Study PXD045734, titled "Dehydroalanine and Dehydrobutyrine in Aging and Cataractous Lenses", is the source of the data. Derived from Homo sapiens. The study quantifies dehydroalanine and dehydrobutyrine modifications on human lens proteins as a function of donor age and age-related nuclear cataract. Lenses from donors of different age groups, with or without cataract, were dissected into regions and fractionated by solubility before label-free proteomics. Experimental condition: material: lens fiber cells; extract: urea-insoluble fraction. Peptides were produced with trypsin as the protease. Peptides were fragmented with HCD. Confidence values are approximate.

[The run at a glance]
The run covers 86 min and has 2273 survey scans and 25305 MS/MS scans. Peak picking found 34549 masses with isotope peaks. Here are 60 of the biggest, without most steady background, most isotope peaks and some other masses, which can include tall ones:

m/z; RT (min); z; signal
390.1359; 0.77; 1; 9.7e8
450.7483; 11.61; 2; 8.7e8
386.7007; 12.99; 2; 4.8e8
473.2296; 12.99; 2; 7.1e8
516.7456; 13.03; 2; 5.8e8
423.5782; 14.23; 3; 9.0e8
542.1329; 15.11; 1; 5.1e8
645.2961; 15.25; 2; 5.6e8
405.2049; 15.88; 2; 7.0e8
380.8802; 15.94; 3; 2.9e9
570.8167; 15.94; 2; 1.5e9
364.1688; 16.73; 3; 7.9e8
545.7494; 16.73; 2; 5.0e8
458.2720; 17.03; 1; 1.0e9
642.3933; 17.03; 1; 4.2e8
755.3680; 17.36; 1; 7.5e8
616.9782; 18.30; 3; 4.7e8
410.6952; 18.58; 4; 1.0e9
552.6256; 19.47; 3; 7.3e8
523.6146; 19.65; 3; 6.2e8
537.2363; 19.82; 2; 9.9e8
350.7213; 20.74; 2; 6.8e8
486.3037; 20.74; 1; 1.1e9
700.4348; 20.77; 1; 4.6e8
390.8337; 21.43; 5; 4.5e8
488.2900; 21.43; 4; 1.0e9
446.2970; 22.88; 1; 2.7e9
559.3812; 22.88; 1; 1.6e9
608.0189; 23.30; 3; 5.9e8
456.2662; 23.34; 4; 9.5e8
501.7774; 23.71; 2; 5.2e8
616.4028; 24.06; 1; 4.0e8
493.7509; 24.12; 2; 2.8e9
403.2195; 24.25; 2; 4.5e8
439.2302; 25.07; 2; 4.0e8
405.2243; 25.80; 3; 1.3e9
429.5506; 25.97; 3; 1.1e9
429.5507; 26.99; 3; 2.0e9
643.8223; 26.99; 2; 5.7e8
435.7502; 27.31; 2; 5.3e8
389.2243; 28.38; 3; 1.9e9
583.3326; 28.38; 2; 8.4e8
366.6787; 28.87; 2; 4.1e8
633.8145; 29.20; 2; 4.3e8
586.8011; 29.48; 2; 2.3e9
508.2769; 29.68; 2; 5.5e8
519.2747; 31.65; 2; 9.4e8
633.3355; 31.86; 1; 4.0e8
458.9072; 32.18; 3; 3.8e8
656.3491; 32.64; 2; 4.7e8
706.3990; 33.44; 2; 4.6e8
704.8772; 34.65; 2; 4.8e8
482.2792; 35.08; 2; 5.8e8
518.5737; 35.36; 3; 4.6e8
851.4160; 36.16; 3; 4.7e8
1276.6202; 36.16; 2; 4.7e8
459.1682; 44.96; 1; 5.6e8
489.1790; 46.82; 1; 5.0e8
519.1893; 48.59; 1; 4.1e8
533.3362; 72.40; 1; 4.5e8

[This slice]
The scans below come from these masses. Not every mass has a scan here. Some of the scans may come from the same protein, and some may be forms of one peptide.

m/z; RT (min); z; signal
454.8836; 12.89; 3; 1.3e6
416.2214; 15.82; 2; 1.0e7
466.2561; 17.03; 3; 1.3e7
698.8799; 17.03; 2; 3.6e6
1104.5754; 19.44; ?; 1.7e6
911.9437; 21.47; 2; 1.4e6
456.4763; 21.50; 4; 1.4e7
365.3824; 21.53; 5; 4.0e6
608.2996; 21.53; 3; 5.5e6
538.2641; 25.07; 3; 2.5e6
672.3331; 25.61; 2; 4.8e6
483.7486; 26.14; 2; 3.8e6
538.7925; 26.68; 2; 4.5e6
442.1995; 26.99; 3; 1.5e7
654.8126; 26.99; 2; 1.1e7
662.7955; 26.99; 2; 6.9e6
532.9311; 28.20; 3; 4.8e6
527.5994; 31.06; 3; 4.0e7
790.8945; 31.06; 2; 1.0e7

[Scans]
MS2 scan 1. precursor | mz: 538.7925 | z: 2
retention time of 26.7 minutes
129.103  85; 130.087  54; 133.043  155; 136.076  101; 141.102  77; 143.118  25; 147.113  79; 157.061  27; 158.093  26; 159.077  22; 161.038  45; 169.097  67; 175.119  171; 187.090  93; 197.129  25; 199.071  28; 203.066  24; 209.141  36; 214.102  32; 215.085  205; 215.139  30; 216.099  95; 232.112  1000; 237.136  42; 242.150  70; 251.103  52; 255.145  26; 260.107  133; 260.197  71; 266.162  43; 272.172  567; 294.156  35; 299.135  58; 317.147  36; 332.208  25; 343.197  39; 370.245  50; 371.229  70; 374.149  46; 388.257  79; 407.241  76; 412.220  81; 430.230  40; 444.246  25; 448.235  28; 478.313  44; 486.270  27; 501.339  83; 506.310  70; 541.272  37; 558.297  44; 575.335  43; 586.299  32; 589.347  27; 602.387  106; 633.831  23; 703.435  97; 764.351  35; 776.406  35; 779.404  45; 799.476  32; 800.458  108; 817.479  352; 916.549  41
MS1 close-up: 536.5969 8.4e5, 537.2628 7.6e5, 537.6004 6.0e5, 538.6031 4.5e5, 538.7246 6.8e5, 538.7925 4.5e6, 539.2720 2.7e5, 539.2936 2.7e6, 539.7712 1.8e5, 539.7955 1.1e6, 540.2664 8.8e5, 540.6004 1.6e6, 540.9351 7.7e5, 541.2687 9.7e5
Rank 1: C(cam)VNTTLQIK
Chance of being right: 0.99
Other possibilities: none in contention
Peak annotations:
- 232.112: a(2)
- 817.479: y(7)
- 133.043: a(1)
- 260.107: b(2)
- 800.458: y(7)-NH3
- 602.387: y(5)
- 703.435: y(6)
- 216.099: NT internal
- 129.103: y(1)-H2O
- 501.339: y(4)
- 147.113: y(1)
- 388.257: y(3)
- 260.197: y(2)
- 242.150: LQ internal
- 371.229: y(3)-NH3
- 299.135: NTT-H2O internal
- 130.087: y(1)-NH3
- 370.245: y(3)-H2O
- 374.149: b(3)
- 916.549: y(8)
- 430.230: NTTL internal
- 343.197: TLQ internal
- 317.147: NTT internal
- 799.476: y(7)-H2O
- 215.139: TL internal
- 197.129: TL-H2O internal
- 444.246: TTLQ internal

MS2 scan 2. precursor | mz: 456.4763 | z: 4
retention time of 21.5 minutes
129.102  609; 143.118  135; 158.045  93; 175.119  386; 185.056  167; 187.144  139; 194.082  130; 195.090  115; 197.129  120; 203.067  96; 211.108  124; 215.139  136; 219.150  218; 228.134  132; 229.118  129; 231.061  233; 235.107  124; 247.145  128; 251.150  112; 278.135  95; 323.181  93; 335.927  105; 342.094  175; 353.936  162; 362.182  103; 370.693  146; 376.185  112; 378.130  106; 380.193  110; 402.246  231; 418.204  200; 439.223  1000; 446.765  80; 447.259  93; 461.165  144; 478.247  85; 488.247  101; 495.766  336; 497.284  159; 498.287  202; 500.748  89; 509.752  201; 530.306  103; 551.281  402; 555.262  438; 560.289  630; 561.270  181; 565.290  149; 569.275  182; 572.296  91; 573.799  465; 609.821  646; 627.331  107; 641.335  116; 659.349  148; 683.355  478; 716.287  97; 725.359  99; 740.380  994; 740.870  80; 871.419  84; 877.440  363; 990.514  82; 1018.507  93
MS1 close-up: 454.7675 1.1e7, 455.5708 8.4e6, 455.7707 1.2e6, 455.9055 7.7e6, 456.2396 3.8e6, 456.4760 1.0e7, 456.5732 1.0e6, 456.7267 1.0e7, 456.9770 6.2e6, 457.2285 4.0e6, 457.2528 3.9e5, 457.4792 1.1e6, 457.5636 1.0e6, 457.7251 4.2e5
Rank 1: VQDDFVEIHGKHNER
Chance of being right: 0.99
Other possibilities: none in contention
Peak annotations:
- 439.223: y(7)++
- 740.380: y(6)
- 609.821: y(10)++
- 560.289: y(9)++
- 683.355: y(5)
- 555.262: y(4)
- 551.281: y(9)-H2O++
- 175.119: y(1)
- 877.440: y(7)
- 495.766: y(8)++
- 231.061: DD internal
- 219.150: FV-CO internal
- 418.204: y(3)
- 370.693: y(6)++
- 228.134: b(2)
- 229.118: VE internal
- 247.145: FV internal
- 211.108: b(2)-NH3
- 195.090: HG internal
- 376.185: FVE internal
- 251.150: IH internal
- 380.193: EIH internal
- 378.130: DDF internal
- 362.182: y(6)-NH3++
- 203.067: DD-CO internal
- 278.135: y(4)++
- 323.181: HGK internal
- 990.514: y(8)
- 740.870: y(12)++

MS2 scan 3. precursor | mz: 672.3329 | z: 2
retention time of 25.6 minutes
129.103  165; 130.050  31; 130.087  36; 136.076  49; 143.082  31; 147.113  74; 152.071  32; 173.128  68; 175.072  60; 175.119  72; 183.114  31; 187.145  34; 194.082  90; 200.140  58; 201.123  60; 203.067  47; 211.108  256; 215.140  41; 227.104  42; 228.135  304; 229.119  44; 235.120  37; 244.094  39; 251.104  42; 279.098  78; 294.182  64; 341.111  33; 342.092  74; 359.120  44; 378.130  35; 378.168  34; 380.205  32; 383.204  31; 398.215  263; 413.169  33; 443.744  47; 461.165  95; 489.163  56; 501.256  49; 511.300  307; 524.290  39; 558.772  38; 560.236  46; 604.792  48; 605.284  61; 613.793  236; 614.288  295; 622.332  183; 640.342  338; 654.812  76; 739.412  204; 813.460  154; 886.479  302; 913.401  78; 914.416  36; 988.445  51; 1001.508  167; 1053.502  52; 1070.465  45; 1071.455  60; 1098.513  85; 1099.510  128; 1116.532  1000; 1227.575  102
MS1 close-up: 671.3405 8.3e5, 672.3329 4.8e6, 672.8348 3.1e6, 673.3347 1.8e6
Against scan 2, the neutral mass is about 479.22 Da lighter. Shared peaks include that scan's b(2). Moved by the same mass, divided by the ion's charge: scan 2's y(7) to 398.215 (y(3) here), y(8) to 511.300 (y(4) here), y(12)++ to 501.256 (y(8)++ here).
Rank 1: VQDDFVEIH(cam)GK
Chance of being right: 0.75
Other possibilities: none in contention
Peak annotations:
- 1116.532: y(9)
- 640.342: y(5)
- 511.300: y(4)
- 228.135: b(2)
- 886.479: y(7)
- 614.288: y(10)-NH3++
- 398.215: y(3)
- 211.108: b(2)-NH3
- 613.793: y(10)-H2O++
- 739.412: y(6)
- 622.332: y(5)-H2O
- 1001.508: y(8)
- 129.103: y(1)-H2O
- 1099.510: y(9)-NH3
- 1227.575: y(10)-NH3
- 1098.513: y(9)-H2O
- 147.113: y(1)
- 201.123: VE-CO internal
- 200.140: a(2)
- 501.256: y(8)++
- 443.744: y(7)++
- 359.120: QDD internal
- 229.119: VE internal
- 244.094: QD internal
- 558.772: y(9)++
- 130.087: y(1)-NH3
- 378.130: DDF internal
- 380.205: y(3)-H2O

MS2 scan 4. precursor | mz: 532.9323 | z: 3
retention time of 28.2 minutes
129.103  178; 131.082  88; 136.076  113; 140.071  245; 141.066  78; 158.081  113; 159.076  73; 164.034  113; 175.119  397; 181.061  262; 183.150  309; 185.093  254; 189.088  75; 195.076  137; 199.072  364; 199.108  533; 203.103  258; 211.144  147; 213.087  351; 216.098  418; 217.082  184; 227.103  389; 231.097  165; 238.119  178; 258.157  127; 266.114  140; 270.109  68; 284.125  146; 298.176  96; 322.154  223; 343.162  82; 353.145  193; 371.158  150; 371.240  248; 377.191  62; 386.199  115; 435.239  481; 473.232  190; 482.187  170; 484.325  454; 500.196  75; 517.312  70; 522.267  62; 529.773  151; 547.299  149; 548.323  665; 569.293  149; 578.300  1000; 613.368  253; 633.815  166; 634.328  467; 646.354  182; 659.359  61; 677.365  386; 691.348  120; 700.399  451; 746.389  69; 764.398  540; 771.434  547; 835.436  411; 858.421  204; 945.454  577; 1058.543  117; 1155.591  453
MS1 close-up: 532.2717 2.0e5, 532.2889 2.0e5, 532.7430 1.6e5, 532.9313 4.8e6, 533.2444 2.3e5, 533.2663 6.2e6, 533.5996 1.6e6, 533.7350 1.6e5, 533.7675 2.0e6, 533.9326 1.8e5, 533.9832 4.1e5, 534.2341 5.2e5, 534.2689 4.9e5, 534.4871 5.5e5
Rank 1: SQPEPLSSHSGLW(ox)R
Chance of being right: 0.75
Other possibilities: none in contention
Peak annotations:
- 578.300: y(10)++
- 945.454: y(8)
- 634.328: y(5)
- 1155.591: y(10)
- 216.098: b(2)
- 175.119: y(1)
- 199.072: b(2)-NH3
- 858.421: y(7)
- 473.232: y(8)++
- 633.815: y(11)-H2O++
- 529.773: y(9)++
- 547.299: y(4)
- 569.293: y(10)-H2O++
- 691.348: y(12)++
- 1058.543: y(9)
- 386.199: y(6)++
- 298.176: PLS internal
- 522.267: PLSSH internal
- 377.191: y(2)

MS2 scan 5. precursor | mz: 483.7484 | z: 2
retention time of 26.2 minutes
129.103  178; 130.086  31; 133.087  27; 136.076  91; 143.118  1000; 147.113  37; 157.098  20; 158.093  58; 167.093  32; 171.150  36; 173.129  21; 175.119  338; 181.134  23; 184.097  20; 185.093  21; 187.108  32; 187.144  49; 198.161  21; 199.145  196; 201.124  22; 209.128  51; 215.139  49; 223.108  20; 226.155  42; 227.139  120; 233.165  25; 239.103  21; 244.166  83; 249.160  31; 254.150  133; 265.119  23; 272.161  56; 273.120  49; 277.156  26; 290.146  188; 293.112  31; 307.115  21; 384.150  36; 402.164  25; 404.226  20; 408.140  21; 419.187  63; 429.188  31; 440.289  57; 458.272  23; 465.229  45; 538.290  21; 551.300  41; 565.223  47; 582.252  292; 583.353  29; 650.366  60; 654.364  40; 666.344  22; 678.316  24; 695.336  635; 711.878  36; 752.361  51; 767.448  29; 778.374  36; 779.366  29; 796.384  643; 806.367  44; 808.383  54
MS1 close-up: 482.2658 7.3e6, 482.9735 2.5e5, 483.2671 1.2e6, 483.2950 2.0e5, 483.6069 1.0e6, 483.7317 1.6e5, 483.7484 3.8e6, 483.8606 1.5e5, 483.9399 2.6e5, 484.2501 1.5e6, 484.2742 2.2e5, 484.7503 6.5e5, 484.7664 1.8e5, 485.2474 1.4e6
Rank 1: (cam)-ITLYEDR
Chance of being right: 0.90
Other possibilities: none in contention
Peak annotations:
- 143.118: a(1)
- 796.384: y(6)
- 695.336: y(5)
- 175.119: y(1)
- 582.252: y(4)
- 290.146: y(2)
- 254.150: b(2)-H2O
- 136.076: imm(Y)
- 244.166: a(2)
- 419.187: y(3)
- 158.093: y(1)-NH3
- 272.161: b(2)
- 215.139: TL internal
- 187.144: TL-CO internal
- 273.120: y(2)-NH3
- 565.223: y(4)-NH3
- 778.374: y(6)-H2O
- 293.112: YE internal
- 249.160: LY-CO internal
- 277.156: LY internal
- 402.164: y(3)-NH3
- 678.316: y(5)-NH3
- 265.119: YE-CO internal
- 408.140: YED internal

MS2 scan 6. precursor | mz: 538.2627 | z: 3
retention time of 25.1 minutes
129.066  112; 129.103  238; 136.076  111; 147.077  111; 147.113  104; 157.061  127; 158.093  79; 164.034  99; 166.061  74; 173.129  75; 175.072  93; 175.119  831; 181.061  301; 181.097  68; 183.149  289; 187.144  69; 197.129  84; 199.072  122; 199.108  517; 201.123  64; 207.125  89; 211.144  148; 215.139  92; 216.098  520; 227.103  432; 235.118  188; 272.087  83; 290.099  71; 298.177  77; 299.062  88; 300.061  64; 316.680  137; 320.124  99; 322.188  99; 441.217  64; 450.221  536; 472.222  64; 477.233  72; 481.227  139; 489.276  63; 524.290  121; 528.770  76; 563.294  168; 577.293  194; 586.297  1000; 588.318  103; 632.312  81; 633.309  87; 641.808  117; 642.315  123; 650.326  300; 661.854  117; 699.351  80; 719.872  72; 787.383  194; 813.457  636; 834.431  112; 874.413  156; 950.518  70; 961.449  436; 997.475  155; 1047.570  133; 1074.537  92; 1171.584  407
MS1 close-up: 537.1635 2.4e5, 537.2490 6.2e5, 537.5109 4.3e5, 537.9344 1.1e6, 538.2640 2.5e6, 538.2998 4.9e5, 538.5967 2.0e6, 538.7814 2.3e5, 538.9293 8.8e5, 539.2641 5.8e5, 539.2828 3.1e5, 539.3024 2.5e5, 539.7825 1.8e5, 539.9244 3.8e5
Rank 1: SQPEPLSSHSGLW(diox)R
Chance of being right: 0.85
Other possibilities: none in contention
Peak annotations:
- 586.297: y(10)++
- 175.119: y(1)
- 216.098: b(2)
- 199.108: PE-CO internal
- 961.449: y(8)
- 227.103: PE internal
- 1171.584: y(10)
- 650.326: y(5)
- 183.149: PL-CO internal
- 787.383: y(6)
- 577.293: y(10)-H2O++
- 563.294: y(4)
- 874.413: y(7)
- 211.144: PL internal
- 481.227: y(8)++
- 157.061: SS-H2O internal
- 642.315: y(11)-H2O++ iso1
- 199.072: b(2)-NH3
- 641.808: y(11)-H2O++
- 147.077: SS-CO internal
- 175.072: SS internal
- 1074.537: y(9)
- 632.312: y(5)-H2O
- 699.351: y(12)++
- 158.093: y(1)-NH3
- 298.177: PLS internal
- 528.770: y(9)-H2O++
- 173.129: LS-CO internal
- 201.123: LS internal
- 472.222: y(8)-H2O++

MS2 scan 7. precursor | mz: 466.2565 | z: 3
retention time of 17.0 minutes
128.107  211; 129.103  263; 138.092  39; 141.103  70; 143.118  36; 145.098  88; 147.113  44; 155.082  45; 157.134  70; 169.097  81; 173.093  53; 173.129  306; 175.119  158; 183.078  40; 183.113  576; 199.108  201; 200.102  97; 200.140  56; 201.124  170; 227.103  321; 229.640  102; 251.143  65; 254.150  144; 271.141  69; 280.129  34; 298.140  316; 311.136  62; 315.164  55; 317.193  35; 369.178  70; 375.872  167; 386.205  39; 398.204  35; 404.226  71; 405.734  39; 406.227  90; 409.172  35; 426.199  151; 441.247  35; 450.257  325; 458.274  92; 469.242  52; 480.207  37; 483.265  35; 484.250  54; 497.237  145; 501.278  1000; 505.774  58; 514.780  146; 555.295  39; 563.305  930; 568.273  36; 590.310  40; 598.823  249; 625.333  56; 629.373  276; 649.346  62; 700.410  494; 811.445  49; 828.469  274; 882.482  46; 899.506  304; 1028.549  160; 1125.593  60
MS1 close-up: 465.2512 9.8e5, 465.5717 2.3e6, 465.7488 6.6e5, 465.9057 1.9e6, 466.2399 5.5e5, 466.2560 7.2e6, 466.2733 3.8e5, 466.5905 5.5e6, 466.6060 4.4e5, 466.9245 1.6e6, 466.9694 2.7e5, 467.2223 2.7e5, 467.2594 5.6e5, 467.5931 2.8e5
Rank 1: VTAPEAQAKPSAAR
Chance of being right: 0.99
Other possibilities: none in contention
Peak annotations:
- 501.278: y(5)
- 563.305: y(11)++
- 183.113: b(2)-H2O
- 700.410: y(7)
- 450.257: y(9)++
- 227.103: PE internal
- 298.140: APE internal
- 173.129: a(2)
- 899.506: y(9)
- 629.373: y(6)
- 828.469: y(8)
- 598.823: y(12)++
- 199.108: PE-CO internal
- 201.124: b(2)
- 375.872: y(11)+++
- 1028.549: y(10)
- 175.119: y(1)
- 426.199: PEAQ internal
- 514.780: y(10)++
- 497.237: PEAQA internal
- 254.150: b(3)-H2O
- 200.102: AQ internal
- 406.227: y(8)-NH3++
- 145.098: TA-CO internal
- 169.097: AP internal
- 404.226: y(4)
- 369.178: APEA internal
- 141.103: AP-CO internal
- 271.141: AQA internal
- 251.143: y(5)++
- 649.346: y(13)++
- 1125.593: y(11)
- 505.774: y(10)-H2O++
- 625.333: PEAQAK internal
- 200.140: AK internal
- 484.250: y(5)-NH3
- 173.093: TA internal
- 811.445: y(8)-NH3
- 882.482: y(9)-NH3
- 155.082: TA-H2O internal
- 590.310: y(12)-NH3++
- 405.734: y(8)-H2O++
- 317.193: y(3)
- 441.247: y(9)-H2O++
- 483.265: y(5)-H2O
- 280.129: APE-H2O internal

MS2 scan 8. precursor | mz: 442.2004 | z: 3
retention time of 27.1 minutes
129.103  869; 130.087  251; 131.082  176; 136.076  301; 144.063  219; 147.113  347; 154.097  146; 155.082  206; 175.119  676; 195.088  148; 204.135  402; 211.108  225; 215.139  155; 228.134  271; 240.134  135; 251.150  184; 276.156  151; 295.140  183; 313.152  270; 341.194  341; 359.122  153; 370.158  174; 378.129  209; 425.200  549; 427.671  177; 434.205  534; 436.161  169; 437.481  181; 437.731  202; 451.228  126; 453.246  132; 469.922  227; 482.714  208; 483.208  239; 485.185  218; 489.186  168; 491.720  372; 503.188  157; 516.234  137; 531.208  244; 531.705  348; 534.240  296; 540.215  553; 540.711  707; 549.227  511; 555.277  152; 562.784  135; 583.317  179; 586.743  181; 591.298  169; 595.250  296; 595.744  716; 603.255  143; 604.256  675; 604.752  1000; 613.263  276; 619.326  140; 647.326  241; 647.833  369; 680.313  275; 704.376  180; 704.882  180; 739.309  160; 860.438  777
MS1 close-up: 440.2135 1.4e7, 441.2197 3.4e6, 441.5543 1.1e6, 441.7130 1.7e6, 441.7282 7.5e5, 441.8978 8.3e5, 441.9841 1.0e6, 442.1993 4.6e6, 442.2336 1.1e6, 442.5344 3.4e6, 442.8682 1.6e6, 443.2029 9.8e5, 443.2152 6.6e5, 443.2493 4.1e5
Rank 1: VQDDFVEIHGK plus a calcium ion in place of two protons (+37.947 Da), site not determined
Chance of being right: 0.90
Other possibilities: none in contention
Peak annotations:
- 604.752: y(10)-NH3++
- 129.103: y(1)-H2O
- 604.256: y(10)-H2O++
- 204.135: y(2)
- 491.720: y(8)++
- 147.113: y(1)
- 341.194: y(3)
- 613.263: y(10)++
- 228.134: b(2)
- 130.087: y(1)-NH3
- 483.208: y(8)-NH3++
- 211.108: b(2)-NH3
- 482.714: y(8)-H2O++
- 583.317: y(5)

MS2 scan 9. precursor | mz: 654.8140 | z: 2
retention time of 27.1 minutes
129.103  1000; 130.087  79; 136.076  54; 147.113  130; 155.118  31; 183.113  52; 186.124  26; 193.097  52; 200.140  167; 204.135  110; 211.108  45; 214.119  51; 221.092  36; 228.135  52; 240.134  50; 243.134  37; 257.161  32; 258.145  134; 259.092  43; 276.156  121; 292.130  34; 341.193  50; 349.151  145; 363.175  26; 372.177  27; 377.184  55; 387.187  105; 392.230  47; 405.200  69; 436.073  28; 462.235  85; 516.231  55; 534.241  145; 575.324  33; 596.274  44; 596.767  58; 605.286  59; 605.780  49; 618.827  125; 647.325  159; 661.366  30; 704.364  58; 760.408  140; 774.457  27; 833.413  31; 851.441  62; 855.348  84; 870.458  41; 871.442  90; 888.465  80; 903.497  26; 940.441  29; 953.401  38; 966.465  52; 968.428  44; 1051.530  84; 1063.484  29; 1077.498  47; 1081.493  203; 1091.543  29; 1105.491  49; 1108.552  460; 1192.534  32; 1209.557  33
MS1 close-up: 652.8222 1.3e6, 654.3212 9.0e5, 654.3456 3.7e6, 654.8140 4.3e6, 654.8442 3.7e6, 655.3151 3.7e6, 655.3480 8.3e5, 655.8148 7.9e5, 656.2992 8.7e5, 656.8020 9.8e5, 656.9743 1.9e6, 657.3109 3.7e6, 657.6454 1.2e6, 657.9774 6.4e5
Compared with scan 8, the neutral mass is about 15.97 Da lighter. The peaks in common include that scan's b(2), y(1), y(2) and y(3). Moved by the same mass, divided by the ion's charge: that scan's y(10)++ to 605.286.
Rank 1: VQDDFVEIHGK with a sodium ion in place of a proton (+21.982 Da) (unlocalised)
Chance of being right: 0.90
Other possibilities: none in contention
Peak annotations:
- 129.103: y(1)-H2O
- 1081.493: y(9)
- 200.140: a(2)
- 147.113: y(1)
- 204.135: y(2)
- 855.348: b(7)
- 130.087: y(1)-NH3
- 851.441: y(7)
- 605.286: y(10)++
- 704.364: y(6)
- 596.767: y(10)-NH3++
- 228.135: b(2)
- 966.465: y(8)
- 341.193: y(3)
- 1105.491: b(9)
- 1077.498: a(9)
- 211.108: b(2)-NH3
- 968.428: b(8)
- 596.274: y(10)-H2O++
- 1209.557: y(10)
- 1192.534: y(10)-NH3
- 940.441: a(8)
- 1063.484: y(9)-H2O
- 186.124: y(2)-H2O

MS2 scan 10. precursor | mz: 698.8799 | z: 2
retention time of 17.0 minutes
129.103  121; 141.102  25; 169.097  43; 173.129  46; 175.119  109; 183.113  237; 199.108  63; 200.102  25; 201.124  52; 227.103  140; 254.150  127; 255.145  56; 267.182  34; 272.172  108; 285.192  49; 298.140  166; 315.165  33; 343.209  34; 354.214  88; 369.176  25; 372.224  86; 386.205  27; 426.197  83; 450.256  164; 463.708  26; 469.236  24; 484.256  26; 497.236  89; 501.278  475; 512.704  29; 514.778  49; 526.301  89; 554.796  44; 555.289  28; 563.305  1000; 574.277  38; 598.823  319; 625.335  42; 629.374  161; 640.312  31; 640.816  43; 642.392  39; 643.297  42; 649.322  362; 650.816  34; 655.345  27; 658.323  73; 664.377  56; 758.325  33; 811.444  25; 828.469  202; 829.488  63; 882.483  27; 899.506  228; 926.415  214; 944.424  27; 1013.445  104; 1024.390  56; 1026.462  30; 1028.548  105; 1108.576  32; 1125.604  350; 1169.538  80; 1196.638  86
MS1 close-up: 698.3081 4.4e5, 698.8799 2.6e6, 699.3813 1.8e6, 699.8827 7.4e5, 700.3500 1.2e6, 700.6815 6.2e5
Same neutral mass as scan 7, at another charge and at about the same time. Recurring here: scan 7's y(8), y(9), y(9)++, y(10), y(10)++, y(11), y(11)++ and y(12)++.
Rank 1: VTAPEAQAKPSAAR
Chance of being right: 0.99
Other possibilities: none in contention
Peak annotations:
- 563.305: y(11)++
- 501.278: y(5)
- 1125.604: y(11)
- 598.823: y(12)++
- 183.113: b(2)-H2O
- 899.506: y(9)
- 828.469: y(8)
- 298.140: APE internal
- 450.256: y(9)++
- 629.374: y(6)
- 227.103: PE internal
- 254.150: b(3)-H2O
- 175.119: y(1)
- 1028.548: y(10)
- 497.236: PEAQA internal
- 1196.638: y(12)
- 426.197: PEAQ internal
- 199.108: PE-CO internal
- 201.124: b(2)
- 514.778: y(10)++
- 173.129: a(2)
- 554.796: y(11)-NH3++
- 169.097: AP internal
- 625.335: PEAQAK internal
- 1108.576: y(11)-NH3
- 882.483: y(9)-NH3
- 484.256: y(5)-NH3
- 369.176: APEA internal
- 200.102: AQ internal
- 141.102: AP-CO internal
- 811.444: y(8)-NH3

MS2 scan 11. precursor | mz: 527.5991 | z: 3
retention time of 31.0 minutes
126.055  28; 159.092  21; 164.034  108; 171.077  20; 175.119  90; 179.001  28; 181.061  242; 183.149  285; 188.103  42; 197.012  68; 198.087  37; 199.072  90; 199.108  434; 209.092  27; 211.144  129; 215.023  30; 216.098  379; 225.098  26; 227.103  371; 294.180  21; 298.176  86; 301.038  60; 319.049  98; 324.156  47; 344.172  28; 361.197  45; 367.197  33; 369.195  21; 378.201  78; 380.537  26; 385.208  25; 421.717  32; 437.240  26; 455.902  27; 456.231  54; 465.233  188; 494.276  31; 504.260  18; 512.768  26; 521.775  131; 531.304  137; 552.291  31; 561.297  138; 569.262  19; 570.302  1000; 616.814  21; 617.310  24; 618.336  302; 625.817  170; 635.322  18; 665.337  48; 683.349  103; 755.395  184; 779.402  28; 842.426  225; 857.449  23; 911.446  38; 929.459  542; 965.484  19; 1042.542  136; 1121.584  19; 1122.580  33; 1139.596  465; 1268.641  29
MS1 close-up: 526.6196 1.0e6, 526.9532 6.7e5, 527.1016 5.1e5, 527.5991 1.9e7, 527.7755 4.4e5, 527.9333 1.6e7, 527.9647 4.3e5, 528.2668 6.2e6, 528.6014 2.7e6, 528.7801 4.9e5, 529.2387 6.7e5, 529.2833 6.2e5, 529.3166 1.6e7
Relative to scan 6, this peptide measures about 31.99 Da lighter. Shared peaks include scan 6's b(2) and y(1). Moved by the same mass: that scan's y(4) to 531.304, y(5) to 618.336, y(6) to 755.395, y(7) to 842.426, y(8) to 929.459.
Rank 1: SQPEPLSSHSGLWR
Chance of being right: 0.99
Other possibilities: none in contention
Peak annotations:
- 570.302: y(10)++
- 929.459: y(8)
- 1139.596: y(10)
- 199.108: PE-CO internal
- 216.098: b(2)
- 227.103: PE internal
- 618.336: y(5)
- 183.149: PL-CO internal
- 842.426: y(7)
- 465.233: y(8)++
- 755.395: y(6)
- 625.817: y(11)-H2O++
- 561.297: y(10)-H2O++
- 531.304: y(4)
- 1042.542: y(9)
- 521.775: y(9)++
- 211.144: PL internal
- 683.349: y(12)++
- 199.072: b(2)-NH3
- 175.119: y(1)
- 298.176: PLS internal
- 378.201: y(6)++
- 456.231: y(8)-H2O++
- 324.156: PEP internal
- 361.197: y(2)
- 188.103: a(2)
- 911.446: y(8)-H2O
- 198.087: b(2)-H2O
- 1122.580: y(10)-NH3
- 421.717: y(7)++
- 1268.641: y(11)
- 344.172: y(2)-NH3
- 455.902: y(12)+++
- 209.092: PE-H2O internal
- 437.240: PEPL internal
- 512.768: y(9)-H2O++
- 225.098: SH internal
- 385.208: PLSS internal
- 369.195: y(6)-H2O++
- 159.092: imm(W)
- 1121.584: y(10)-H2O

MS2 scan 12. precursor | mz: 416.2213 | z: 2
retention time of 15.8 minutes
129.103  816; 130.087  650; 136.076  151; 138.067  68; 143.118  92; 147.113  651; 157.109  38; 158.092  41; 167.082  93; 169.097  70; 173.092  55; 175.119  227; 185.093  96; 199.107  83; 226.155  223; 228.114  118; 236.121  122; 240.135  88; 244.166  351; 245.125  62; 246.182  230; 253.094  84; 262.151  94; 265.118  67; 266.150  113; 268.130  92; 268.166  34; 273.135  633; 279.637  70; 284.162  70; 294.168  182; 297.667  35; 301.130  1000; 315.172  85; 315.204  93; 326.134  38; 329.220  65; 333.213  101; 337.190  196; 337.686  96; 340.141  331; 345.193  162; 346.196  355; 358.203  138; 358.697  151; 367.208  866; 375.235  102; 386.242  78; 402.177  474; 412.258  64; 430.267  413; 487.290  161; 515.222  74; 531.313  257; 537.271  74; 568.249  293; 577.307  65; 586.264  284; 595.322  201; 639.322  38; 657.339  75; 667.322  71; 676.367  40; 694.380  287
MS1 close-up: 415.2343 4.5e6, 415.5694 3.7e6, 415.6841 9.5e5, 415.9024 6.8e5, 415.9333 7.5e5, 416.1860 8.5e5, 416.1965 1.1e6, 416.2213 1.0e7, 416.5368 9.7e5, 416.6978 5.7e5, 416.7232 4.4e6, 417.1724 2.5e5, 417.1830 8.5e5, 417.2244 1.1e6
Rank 1: HYTPSVK
Chance of being right: 0.99
Other possibilities: none in contention
Peak annotations:
- 301.130: b(2)
- 129.103: y(1)-H2O
- 147.113: y(1)
- 130.087: y(1)-NH3
- 273.135: a(2)
- 402.177: b(3)
- 430.267: y(4)
- 568.249: b(5)-H2O
- 694.380: y(6)
- 586.264: b(5)
- 531.313: y(5)
- 246.182: y(2)
- 136.076: imm(Y)
- 266.150: PSV-H2O internal
- 333.213: y(3)
- 185.093: PS internal
- 167.082: PS-H2O internal
- 315.204: y(3)-H2O
- 199.107: TP internal
- 667.322: b(6)-H2O
- 284.162: PSV internal
- 265.118: YT internal
- 412.258: y(4)-H2O
- 676.367: y(6)-H2O

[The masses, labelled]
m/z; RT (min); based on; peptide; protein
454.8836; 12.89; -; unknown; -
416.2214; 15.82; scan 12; HYTPSVK; CADM2
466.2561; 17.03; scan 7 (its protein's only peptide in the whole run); VTAPEAQAKPSAAR; SLC24A2 (rests on one peptide)
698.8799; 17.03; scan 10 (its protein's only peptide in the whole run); VTAPEAQAKPSAAR; SLC24A2 (rests on one peptide)
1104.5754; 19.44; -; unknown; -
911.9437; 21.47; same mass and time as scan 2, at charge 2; VQDDFVEIHGKHNER; CRYAA
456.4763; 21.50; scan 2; VQDDFVEIHGKHNER; CRYAA
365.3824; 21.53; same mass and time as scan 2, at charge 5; VQDDFVEIHGKHNER; CRYAA
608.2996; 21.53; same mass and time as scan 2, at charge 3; VQDDFVEIHGKHNER; CRYAA
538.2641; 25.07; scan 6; SQPEPLSSHSGLW(diox)R; TMEM114
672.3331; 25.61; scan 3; VQDDFVEIH(cam)GK (uncertain); CRYAA, if the peptide is right
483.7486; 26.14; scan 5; (cam)-ITLYEDR; CRYGD (or a close relative)
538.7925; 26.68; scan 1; C(cam)VNTTLQIK; CAP1
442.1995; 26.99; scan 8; VQDDFVEIHGK plus a calcium ion in place of two protons (+37.947 Da), site not determined; CRYAA
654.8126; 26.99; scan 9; VQDDFVEIHGK, carrying a sodium ion in place of a proton (+21.982 Da) at an undetermined site; CRYAA
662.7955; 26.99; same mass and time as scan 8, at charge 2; VQDDFVEIHGK, carrying a calcium ion in place of two protons (+37.947 Da) at an undetermined site; CRYAA
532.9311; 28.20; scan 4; SQPEPLSSHSGLW(ox)R (uncertain); TMEM114, if the peptide is right
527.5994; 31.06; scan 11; SQPEPLSSHSGLWR; TMEM114
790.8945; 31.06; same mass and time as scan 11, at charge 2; SQPEPLSSHSGLWR; TMEM114

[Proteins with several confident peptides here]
- Scans 2, 8 and 9: 2 peptides of Alpha-crystallin A chain (CRYAA, P02489). These scans cover residues 89-103 of its 173 residues. Scan 3 may belong here too.